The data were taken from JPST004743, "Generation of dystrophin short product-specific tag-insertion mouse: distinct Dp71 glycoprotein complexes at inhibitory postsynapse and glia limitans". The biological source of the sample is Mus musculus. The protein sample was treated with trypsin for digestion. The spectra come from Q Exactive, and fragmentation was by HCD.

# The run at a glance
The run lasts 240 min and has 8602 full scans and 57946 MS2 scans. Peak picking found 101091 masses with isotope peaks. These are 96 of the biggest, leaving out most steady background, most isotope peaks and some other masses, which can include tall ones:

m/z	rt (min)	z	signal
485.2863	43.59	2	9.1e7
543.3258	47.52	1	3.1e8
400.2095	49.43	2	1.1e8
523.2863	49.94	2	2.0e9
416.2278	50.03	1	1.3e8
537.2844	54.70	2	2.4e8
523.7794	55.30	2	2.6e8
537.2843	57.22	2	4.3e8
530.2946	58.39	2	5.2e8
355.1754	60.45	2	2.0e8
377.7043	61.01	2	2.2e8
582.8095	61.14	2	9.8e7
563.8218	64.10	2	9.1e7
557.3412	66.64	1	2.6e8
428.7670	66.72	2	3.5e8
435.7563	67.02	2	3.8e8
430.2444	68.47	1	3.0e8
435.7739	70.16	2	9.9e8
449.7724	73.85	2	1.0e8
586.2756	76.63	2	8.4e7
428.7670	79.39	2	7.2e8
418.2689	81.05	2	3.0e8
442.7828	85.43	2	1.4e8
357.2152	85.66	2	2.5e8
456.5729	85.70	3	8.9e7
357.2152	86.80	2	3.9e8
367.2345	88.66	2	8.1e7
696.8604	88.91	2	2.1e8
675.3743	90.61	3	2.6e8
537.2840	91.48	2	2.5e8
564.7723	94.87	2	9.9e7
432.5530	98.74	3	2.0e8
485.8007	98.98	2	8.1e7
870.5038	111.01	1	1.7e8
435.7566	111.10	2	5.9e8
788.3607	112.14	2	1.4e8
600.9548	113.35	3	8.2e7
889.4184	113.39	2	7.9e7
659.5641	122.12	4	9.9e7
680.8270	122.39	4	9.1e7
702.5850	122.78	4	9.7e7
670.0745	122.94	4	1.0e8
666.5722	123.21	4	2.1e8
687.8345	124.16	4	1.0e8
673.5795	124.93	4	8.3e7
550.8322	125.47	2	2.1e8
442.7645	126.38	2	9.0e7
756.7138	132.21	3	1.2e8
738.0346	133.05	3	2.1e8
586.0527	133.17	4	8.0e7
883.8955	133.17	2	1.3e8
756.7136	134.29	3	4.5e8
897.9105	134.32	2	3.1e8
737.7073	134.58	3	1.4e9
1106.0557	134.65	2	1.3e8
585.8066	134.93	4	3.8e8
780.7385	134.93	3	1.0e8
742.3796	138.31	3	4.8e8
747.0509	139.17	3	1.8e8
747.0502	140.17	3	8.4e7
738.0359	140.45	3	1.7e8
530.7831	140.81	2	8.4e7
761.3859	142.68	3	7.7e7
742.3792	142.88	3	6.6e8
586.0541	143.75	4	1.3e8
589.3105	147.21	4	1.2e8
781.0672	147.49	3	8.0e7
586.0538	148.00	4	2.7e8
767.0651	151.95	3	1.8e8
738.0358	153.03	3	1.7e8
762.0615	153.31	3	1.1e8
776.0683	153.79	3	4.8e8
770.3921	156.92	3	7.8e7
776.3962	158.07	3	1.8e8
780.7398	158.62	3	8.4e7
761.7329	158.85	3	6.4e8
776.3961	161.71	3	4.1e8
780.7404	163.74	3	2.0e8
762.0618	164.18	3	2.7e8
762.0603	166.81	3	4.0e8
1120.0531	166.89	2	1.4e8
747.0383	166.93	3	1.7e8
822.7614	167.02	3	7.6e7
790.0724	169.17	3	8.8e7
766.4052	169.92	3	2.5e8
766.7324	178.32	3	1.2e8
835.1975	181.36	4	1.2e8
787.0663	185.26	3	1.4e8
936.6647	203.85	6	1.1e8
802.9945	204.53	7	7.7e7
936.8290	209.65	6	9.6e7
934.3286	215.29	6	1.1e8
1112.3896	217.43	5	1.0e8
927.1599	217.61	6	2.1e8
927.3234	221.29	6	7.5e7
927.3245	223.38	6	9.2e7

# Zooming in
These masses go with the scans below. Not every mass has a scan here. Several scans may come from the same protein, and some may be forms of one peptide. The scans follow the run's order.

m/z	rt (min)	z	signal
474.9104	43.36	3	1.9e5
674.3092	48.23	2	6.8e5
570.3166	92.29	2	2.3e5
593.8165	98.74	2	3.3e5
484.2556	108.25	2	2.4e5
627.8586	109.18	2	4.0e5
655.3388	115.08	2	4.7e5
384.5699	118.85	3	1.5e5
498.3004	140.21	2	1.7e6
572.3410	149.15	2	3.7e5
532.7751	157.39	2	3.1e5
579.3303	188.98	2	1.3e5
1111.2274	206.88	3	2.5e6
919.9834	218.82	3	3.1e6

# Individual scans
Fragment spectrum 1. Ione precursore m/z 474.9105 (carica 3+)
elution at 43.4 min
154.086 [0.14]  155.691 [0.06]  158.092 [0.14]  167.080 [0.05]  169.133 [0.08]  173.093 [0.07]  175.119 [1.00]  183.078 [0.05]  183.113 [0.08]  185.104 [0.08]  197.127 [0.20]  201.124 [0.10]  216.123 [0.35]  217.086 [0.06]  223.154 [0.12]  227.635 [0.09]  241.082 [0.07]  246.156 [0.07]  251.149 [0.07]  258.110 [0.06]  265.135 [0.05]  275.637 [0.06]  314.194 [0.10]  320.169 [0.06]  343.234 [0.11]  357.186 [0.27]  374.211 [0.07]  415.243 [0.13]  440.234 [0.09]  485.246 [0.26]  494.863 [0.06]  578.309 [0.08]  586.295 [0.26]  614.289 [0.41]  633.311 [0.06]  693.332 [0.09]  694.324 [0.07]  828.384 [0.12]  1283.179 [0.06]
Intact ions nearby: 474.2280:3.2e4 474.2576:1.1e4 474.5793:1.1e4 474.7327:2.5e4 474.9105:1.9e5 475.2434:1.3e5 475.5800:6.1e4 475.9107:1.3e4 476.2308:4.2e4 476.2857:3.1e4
Best hit: (+27.99)-RTAQEVDTYRR, probability 0.85
Fragment annotation: y1 +R = 175.119; b1 +(+27.99)-R = 185.104; b3 +TA = 357.186; b4 +Q = 485.246; b5 +E = 614.289; b7 +VD = 828.384; y1-NH3 = 158.092; y2-NH3 = 314.194; y4-NH3 = 578.309; y5-NH3 = 693.332; a5 = 586.295; TA internal = 173.093; QE internal = 258.110; YR internal = 320.169

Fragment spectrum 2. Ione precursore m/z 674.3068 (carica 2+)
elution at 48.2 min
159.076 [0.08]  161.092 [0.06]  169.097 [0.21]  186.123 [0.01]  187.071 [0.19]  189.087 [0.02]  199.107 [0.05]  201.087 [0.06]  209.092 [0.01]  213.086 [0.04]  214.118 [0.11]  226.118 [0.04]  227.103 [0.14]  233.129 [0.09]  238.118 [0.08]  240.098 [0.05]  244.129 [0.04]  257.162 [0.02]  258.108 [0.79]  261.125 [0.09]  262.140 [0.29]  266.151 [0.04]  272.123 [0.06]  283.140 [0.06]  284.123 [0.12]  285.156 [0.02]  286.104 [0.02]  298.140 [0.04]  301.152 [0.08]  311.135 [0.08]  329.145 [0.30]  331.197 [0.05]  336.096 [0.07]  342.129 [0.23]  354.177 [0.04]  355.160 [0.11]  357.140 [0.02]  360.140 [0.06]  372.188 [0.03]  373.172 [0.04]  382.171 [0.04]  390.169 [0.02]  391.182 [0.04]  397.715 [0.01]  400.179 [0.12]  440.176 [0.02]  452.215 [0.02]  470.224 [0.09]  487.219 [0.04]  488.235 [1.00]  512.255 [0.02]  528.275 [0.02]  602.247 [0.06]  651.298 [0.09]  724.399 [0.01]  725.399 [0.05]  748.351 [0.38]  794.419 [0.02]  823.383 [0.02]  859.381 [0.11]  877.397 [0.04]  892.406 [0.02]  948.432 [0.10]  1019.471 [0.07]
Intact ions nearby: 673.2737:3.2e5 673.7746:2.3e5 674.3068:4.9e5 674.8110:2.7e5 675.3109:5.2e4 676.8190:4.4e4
Best hit: AADAAAEPYPEDK, probability 0.99
Fragment annotation: y2 +DK = 262.140; y3 +E = 391.182; y4 +P = 488.235; y5 +Y = 651.298; y6 +P = 748.351; y7 +E = 877.397; y8 +A = 948.432; y9 +A = 1019.471; b3 +AAD = 258.108; b4 +A = 329.145; b5 +A = 400.179; y2-H2O = 244.129; y3-H2O = 373.172; y4-H2O = 470.224; y7-H2O = 859.381; b3-H2O = 240.098; b4-H2O = 311.135; b5-H2O = 382.171; a4 = 301.152; a5 = 372.188; AD-CO internal = 159.076; AD internal = 187.071; EP-CO internal = 199.107; AE internal = 201.087; EP-H2O internal = 209.092; AAA internal = 214.118; EP internal = 227.103; PY-CO internal = 233.129; PY internal = 261.125; AAE internal = 272.123; AEP internal = 298.140; PED internal = 342.129; EPYP internal = 487.219; PYPED internal = 602.247

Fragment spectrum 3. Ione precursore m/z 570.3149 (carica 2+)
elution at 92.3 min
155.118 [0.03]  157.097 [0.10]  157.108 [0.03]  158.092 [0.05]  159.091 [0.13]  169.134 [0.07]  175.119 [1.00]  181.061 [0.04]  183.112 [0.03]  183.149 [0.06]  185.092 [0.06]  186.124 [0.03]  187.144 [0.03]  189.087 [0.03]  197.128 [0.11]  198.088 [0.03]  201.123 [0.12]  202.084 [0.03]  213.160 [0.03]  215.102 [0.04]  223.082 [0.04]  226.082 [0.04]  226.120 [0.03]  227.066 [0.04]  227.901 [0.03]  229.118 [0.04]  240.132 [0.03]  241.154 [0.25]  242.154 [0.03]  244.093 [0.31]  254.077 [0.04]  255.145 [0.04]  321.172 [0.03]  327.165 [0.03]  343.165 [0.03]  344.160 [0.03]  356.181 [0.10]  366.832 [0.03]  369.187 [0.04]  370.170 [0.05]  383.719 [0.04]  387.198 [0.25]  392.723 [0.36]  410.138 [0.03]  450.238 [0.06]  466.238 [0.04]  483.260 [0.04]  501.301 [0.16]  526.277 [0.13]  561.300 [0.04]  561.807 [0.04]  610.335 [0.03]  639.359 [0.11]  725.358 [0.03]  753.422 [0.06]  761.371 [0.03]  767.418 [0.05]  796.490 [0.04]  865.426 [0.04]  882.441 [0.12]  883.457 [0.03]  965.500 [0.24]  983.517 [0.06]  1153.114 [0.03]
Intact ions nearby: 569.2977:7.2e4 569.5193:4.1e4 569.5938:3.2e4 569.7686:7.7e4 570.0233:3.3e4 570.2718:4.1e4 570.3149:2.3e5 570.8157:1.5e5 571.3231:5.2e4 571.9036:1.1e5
Best hit: (+27.99)-IVDQIRPDR, probability 0.85
Fragment annotation: y1 +R = 175.119; y3 +PD = 387.198; y6++ +QIR = 392.723; y7++ +D = 450.238; b2 +(+27.99)-IV = 241.154; b3 +D = 356.181; b6 +QIR = 753.422; b8 +PD = 965.500; b8++ = 483.260; y1-H2O = 157.108; y1-NH3 = 158.092; y3-H2O = 369.187; y3-NH3 = 370.170; y4-NH3 = 526.277; y5-NH3 = 639.359; y6-NH3 = 767.418; y6-H2O++ = 383.719; y7-NH3 = 882.441; a2 = 213.160; p-H2O++ = 561.300; VD internal = 215.102; DQ internal = 244.093

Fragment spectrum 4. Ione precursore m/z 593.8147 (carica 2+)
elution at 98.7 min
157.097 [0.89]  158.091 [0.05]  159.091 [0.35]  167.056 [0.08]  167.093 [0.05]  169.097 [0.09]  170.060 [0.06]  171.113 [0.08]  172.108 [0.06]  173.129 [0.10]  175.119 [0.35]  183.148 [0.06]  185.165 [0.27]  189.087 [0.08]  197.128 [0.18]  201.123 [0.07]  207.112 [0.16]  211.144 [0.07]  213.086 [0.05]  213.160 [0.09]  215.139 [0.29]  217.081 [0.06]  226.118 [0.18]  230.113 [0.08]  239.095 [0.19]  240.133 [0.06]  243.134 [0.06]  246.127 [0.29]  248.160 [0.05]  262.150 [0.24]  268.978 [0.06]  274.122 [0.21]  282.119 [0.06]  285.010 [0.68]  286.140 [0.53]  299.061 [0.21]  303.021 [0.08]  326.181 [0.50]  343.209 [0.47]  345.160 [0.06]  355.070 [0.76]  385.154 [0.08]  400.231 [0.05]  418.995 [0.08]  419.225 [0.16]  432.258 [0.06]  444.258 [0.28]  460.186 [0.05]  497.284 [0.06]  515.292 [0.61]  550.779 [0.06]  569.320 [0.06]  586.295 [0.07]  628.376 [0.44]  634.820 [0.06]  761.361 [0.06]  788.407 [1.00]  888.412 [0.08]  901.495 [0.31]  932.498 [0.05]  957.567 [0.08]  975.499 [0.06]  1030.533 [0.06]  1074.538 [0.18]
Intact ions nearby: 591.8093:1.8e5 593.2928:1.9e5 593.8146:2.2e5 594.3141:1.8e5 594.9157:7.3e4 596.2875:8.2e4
Best hit: GVEIC(+57.02)IATPGR(+14.02), probability 0.50
Fragment annotation: y3 +PGR(+14.02) = 343.209; y4 +T = 444.258; y5 +A = 515.292; y6 +I = 628.376; y7 +C(+57.02) = 788.407; y8 +I = 901.495; y9 +E = 1030.533; b2 +GV = 157.097; b3 +E = 286.140; y1-NH3 = 172.108; y3-NH3 = 326.181; y5-H2O = 497.284; EI-CO internal = 215.139; EI internal = 243.134; IC(+57.02)-CO internal = 246.127; IC(+57.02) internal = 274.122; C(+57.02)IA internal = 345.160

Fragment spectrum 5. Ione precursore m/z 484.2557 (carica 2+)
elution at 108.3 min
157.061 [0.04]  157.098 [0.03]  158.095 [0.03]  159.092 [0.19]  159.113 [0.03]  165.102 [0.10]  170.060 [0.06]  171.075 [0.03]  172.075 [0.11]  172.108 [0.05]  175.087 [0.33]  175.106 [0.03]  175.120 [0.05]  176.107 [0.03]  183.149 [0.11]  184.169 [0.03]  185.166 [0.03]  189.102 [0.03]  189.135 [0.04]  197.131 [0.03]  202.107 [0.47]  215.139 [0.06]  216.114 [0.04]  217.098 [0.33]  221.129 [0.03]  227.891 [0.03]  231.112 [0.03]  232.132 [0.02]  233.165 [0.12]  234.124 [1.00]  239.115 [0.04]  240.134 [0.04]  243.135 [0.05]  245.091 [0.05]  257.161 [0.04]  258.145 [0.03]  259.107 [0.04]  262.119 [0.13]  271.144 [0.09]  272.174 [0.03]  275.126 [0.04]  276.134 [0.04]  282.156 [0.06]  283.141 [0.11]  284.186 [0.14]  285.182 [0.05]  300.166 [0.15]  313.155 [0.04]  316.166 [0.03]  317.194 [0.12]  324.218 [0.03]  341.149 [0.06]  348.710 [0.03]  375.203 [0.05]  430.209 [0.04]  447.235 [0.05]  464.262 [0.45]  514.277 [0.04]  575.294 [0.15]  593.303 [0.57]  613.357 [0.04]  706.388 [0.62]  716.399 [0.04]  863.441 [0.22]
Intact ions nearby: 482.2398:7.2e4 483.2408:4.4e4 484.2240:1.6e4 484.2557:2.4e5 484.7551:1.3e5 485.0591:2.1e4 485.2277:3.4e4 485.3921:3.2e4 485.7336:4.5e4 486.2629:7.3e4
Best hit: NFLEFQR(+14.02), probability 0.90
Fragment annotation: y1 +R(+14.02) = 189.135; y2 +Q = 317.194; y3 +F = 464.262; y4 +E = 593.303; y5 +L = 706.388; b2 +NF = 262.119; b3 +L = 375.203; y1-NH3 = 172.108; y2-NH3 = 300.166; y3-NH3 = 447.235; y4-H2O = 575.294; b2-NH3 = 245.091; a2 = 234.124; LE-CO internal = 215.139; LE internal = 243.135; FQ internal = 276.134

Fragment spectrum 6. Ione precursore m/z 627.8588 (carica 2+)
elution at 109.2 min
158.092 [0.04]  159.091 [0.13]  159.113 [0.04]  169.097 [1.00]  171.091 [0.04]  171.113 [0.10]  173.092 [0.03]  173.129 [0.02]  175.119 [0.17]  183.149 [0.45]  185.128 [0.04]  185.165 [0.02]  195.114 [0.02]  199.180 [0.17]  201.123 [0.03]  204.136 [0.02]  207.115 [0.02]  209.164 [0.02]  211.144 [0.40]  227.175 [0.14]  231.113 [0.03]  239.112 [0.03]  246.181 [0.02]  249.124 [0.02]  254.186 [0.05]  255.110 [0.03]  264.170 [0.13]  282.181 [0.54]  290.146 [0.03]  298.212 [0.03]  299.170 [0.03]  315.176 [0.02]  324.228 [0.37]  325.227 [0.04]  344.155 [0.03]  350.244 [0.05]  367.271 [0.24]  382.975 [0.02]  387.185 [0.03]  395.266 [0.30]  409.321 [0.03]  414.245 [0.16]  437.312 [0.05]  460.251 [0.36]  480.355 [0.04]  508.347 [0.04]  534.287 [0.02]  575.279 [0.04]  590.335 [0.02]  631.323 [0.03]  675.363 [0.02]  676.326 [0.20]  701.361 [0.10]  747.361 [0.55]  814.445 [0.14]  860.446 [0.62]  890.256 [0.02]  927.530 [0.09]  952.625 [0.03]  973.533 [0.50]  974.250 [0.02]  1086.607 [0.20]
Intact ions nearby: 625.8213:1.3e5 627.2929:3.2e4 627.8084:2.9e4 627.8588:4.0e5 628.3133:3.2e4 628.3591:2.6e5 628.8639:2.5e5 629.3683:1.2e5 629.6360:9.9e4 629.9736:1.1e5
Best hit: APILIATDVAS(+27.99)R, probability 0.90
Fragment annotation: y1 +R = 175.119; y2 +S(+27.99) = 290.146; y4 +VA = 460.251; y5 +D = 575.279; y6 +T = 676.326; y7 +A = 747.361; y8 +I = 860.446; y9 +L = 973.533; y10 +I = 1086.607; b2 +AP = 169.097; b3 +I = 282.181; b4 +L = 395.266; b5 +I = 508.347; y1-NH3 = 158.092; y3-NH3 = 344.155; b3-H2O = 264.170; a3 = 254.186; a4 = 367.271; a5 = 480.355; VA internal = 171.113; AT internal = 173.092; PI-CO internal = 183.149; IA internal = 185.128; IL-CO internal = 199.180; PI internal = 211.144; IL internal = 227.175; LIA internal = 298.212; PIL internal = 324.228; ATDV internal = 387.185; PILI internal = 437.312

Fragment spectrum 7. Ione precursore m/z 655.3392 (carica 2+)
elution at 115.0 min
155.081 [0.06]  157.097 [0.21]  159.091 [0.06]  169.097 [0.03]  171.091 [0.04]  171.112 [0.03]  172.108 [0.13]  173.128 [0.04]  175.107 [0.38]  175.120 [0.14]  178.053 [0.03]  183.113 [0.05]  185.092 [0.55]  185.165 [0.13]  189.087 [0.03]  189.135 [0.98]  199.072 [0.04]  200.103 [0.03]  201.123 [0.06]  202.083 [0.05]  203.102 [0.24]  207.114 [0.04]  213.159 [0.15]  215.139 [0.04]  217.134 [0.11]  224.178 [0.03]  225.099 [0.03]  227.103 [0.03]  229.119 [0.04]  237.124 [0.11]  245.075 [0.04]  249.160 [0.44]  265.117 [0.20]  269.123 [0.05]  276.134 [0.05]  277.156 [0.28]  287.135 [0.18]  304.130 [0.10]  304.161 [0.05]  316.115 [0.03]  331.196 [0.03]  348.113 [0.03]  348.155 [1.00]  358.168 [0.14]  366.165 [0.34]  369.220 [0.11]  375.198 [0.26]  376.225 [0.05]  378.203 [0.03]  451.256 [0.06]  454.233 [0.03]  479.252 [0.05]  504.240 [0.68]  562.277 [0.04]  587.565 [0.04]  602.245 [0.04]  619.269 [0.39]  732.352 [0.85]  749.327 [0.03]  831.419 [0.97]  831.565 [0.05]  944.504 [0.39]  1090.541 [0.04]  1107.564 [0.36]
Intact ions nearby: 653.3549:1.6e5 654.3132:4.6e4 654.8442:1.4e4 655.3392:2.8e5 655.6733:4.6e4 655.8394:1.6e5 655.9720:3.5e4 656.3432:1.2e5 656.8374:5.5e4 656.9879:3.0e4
Best hit: TTYLVLDEADR(+14.02), probability 0.75 or TTYLVLDEAD(+14.02)R, probability 0.10
Fragment annotation (first sequence): y1 +R(+14.02) = 189.135; y2 +D = 304.161; y3 +A = 375.198; y4 +E = 504.240; y5 +D = 619.269; y6 +L = 732.352; y7 +V = 831.419; y8 +L = 944.504; y9 +Y = 1107.564; b2 +TT = 203.102; b3 +Y = 366.165; b4 +L = 479.252; y1-NH3 = 172.108; y2-NH3 = 287.135; y3-NH3 = 358.168; y5-NH3 = 602.245; y9-NH3 = 1090.541; b2-H2O = 185.092; b3-H2O = 348.155; a2 = 175.107; a4 = 451.256; LV-CO internal = 185.165; LD-CO internal = 201.123; LV internal = 213.159; LD internal = 229.119; TY-CO internal = 237.124; DE internal = 245.075; YL-CO internal = 249.160; TY internal = 265.117; YL internal = 277.156; DEA internal = 316.115; YLV internal = 376.225; TYL internal = 378.203

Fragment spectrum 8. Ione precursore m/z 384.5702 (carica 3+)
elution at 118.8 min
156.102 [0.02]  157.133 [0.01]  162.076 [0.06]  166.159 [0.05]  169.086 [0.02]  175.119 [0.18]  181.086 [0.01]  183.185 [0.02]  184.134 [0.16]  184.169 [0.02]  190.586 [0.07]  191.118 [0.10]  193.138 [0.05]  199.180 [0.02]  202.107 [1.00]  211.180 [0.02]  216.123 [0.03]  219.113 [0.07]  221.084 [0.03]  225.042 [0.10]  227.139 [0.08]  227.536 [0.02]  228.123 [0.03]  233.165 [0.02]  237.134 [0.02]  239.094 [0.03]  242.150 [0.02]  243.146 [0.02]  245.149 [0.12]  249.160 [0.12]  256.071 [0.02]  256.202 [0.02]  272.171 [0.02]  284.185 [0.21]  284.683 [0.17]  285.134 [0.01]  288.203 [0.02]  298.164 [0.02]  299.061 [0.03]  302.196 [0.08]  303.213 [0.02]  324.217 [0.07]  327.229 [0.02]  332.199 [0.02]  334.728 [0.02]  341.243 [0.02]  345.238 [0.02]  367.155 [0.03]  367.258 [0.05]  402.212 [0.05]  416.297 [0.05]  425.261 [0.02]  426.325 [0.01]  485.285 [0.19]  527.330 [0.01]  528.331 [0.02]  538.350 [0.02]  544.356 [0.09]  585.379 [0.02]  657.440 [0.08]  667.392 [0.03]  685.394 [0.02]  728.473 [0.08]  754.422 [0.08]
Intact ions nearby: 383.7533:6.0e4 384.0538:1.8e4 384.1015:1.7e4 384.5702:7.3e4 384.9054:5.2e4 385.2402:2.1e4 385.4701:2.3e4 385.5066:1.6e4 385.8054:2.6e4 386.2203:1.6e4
Best hit: YLFALQLKR, probability 0.95
Fragment annotation: y1 +R = 175.119; y2 +K = 303.213; y3 +L = 416.297; y4 +Q = 544.356; y5 +L = 657.440; y6 +A = 728.473; y4-NH3 = 527.330; a2 = 249.160

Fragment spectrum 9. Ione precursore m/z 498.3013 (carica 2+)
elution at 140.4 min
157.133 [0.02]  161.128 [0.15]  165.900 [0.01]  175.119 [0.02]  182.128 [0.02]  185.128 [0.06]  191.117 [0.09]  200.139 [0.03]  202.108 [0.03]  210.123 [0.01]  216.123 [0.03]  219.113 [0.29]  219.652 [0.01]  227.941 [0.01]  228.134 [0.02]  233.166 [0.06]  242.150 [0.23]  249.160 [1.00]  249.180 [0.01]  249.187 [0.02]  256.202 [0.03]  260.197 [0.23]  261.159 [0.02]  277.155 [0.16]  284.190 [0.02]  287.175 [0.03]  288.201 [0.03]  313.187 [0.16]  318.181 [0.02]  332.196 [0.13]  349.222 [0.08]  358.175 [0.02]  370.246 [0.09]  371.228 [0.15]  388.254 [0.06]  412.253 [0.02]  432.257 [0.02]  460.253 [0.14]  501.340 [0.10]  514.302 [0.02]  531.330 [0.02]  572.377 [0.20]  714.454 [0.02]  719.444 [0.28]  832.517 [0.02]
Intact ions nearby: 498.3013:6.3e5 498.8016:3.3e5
Compared with scan 8, this peptide measures about 156.10 Da lighter. Shifted by that mass: that scan's y3 to 260.197 (y2 here), y4 to 388.254 (y3 here), y5 to 501.340 (y4 here), y6 to 572.377 (y5 here).
Best hit: YLFALQLK, probability 0.99
Fragment annotation: y2 +LK = 260.197; y3 +Q = 388.254; y4 +L = 501.340; y5 +A = 572.377; y6 +F = 719.444; b2 +YL = 277.155; y3-H2O = 370.246; y3-NH3 = 371.228; a2 = 249.160; AL-CO internal = 157.133; AL internal = 185.128; FA-CO internal = 191.117; FA internal = 219.113; LF-CO internal = 233.166; LQ internal = 242.150; LF internal = 261.159; ALQ internal = 313.187; LFA internal = 332.196; FALQ internal = 460.253

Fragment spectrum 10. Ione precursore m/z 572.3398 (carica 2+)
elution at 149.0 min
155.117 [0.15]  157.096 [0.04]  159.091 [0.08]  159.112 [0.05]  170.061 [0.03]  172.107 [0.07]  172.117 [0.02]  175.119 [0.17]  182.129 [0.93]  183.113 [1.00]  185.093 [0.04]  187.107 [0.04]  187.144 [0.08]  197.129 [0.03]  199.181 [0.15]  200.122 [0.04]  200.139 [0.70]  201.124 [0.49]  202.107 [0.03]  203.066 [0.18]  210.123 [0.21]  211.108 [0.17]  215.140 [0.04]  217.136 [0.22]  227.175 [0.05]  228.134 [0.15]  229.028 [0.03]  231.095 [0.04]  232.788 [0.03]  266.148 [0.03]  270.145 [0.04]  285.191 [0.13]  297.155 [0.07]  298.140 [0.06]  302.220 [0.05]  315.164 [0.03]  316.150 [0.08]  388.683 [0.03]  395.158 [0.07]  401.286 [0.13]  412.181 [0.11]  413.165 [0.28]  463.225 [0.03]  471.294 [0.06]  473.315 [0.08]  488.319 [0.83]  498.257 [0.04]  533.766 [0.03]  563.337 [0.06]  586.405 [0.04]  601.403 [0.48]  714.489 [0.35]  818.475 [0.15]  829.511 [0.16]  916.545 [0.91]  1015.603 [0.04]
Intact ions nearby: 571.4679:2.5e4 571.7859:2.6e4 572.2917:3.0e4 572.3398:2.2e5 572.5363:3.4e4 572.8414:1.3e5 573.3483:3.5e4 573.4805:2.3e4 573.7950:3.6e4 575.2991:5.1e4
Best hit: QVSDLISVLR(+14.02), probability 0.80
Fragment annotation: y2 +LR(+14.02) = 302.220; y3 +V = 401.286; y4 +S = 488.319; y5 +I = 601.403; y6 +L = 714.489; y7 +D = 829.511; y8 +S = 916.545; y9 +V = 1015.603; b2 +QV = 228.134; b3 +S = 315.164; y1-NH3 = 172.107; y2-NH3 = 285.191; y4-NH3 = 471.294; b2-H2O = 210.123; b2-NH3 = 211.108; b3-H2O = 297.155; b3-NH3 = 298.140; b4-H2O = 412.181; b4-NH3 = 413.165; a2 = 200.139; p-H2O++ = 563.337; VS-CO internal = 159.112; IS-H2O internal = 183.113; VS internal = 187.107; LI-CO internal = 199.181; IS internal = 201.124; SD internal = 203.066; LI internal = 227.175; SDL internal = 316.150

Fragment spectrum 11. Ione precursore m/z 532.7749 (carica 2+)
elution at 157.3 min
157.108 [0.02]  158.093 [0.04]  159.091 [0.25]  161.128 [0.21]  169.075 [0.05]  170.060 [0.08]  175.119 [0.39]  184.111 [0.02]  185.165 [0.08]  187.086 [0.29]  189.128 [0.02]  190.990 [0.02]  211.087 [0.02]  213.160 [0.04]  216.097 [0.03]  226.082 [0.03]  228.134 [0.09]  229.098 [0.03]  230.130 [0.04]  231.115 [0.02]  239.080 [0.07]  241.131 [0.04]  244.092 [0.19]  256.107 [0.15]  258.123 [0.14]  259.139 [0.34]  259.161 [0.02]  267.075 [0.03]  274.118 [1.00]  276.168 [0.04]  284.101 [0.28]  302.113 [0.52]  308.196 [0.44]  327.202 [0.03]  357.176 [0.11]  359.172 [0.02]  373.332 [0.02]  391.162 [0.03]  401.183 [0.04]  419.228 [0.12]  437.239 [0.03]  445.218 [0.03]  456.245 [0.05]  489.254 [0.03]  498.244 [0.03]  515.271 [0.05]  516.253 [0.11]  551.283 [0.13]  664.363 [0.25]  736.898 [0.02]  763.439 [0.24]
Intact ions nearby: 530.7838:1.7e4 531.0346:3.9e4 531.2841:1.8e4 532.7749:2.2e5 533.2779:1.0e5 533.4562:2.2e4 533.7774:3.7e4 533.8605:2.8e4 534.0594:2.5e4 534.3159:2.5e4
Best hit: no confident match

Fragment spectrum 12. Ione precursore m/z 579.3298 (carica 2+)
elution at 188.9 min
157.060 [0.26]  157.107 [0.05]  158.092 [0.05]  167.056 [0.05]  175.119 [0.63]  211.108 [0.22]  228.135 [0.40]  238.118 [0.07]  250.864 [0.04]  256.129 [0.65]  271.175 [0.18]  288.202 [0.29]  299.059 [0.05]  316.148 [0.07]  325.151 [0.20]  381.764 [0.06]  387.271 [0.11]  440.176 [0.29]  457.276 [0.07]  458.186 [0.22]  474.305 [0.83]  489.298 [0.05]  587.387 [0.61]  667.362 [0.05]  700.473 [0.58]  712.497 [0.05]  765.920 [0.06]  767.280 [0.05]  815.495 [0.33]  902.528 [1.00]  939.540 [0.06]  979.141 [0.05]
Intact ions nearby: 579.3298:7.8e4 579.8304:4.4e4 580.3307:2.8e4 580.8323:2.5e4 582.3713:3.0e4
Best hit: (+27.99)-QVSDLISVLR, probability 0.90
Fragment annotation: y1 +R = 175.119; y2 +L = 288.202; y3 +V = 387.271; y4 +S = 474.305; y5 +I = 587.387; y6 +L = 700.473; y7 +D = 815.495; y8 +S = 902.528; b1 +(+27.99)-Q = 157.060; b2 +V = 256.129; b4 +SD = 458.186; y1-H2O = 157.107; y1-NH3 = 158.092; y2-NH3 = 271.175; y4-NH3 = 457.276; b2-H2O = 238.118; b3-H2O = 325.151; b4-H2O = 440.176; a2 = 228.135; SDL internal = 316.148

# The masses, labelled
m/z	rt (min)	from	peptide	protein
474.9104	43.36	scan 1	(+27.99)-RTAQEVDTYRR	Ddx5
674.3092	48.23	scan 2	AADAAAEPYPEDK	Micu1
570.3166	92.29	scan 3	(+27.99)-IVDQIRPDR	Ddx5 (or a close relative)
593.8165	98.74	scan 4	GVEIC(+57.02)IATPGR(+14.02) (uncertain)	Ddx5 (or a close relative), if the peptide is right
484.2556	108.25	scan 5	NFLEFQR(+14.02)	Micu1
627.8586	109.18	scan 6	APILIATDVAS(+27.99)R	Ddx5 (or a close relative)
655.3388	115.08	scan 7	TTYLVLDEADR(+14.02) (site uncertain)	Ddx5
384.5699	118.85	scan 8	YLFALQLKR	Farp2
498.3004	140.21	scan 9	YLFALQLK	Farp2
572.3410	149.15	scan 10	QVSDLISVLR(+14.02) (uncertain)	Ddx5, if the peptide is right
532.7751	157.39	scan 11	unassigned	-
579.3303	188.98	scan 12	(+27.99)-QVSDLISVLR	Ddx5
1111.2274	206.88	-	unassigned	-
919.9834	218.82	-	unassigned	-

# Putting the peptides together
- Scans 1, 3, 6, 7 and 12: 5 peptides of Probable ATP-dependent RNA helicase DDX5 (Ddx5, Q61656). These scans cover residues 68-78, 242-252, 265-273, 392-403 and 452-461 of its 614 residues. 2 of the peptides could also come from a close relative. Scans 4 and 10 may belong here too.
- Scans 2 and 5: 2 peptides of Calcium uptake protein 1, mitochondrial (Micu1, Q8VCX5). These scans cover residues 89-101 and 297-303 of its 477 residues.
- Scans 8 and 9: 2 peptides of FERM, ARHGEF and pleckstrin domain-containing protein 2 (Farp2, Q91VS8). These scans cover residues 138-146 of its 1065 residues.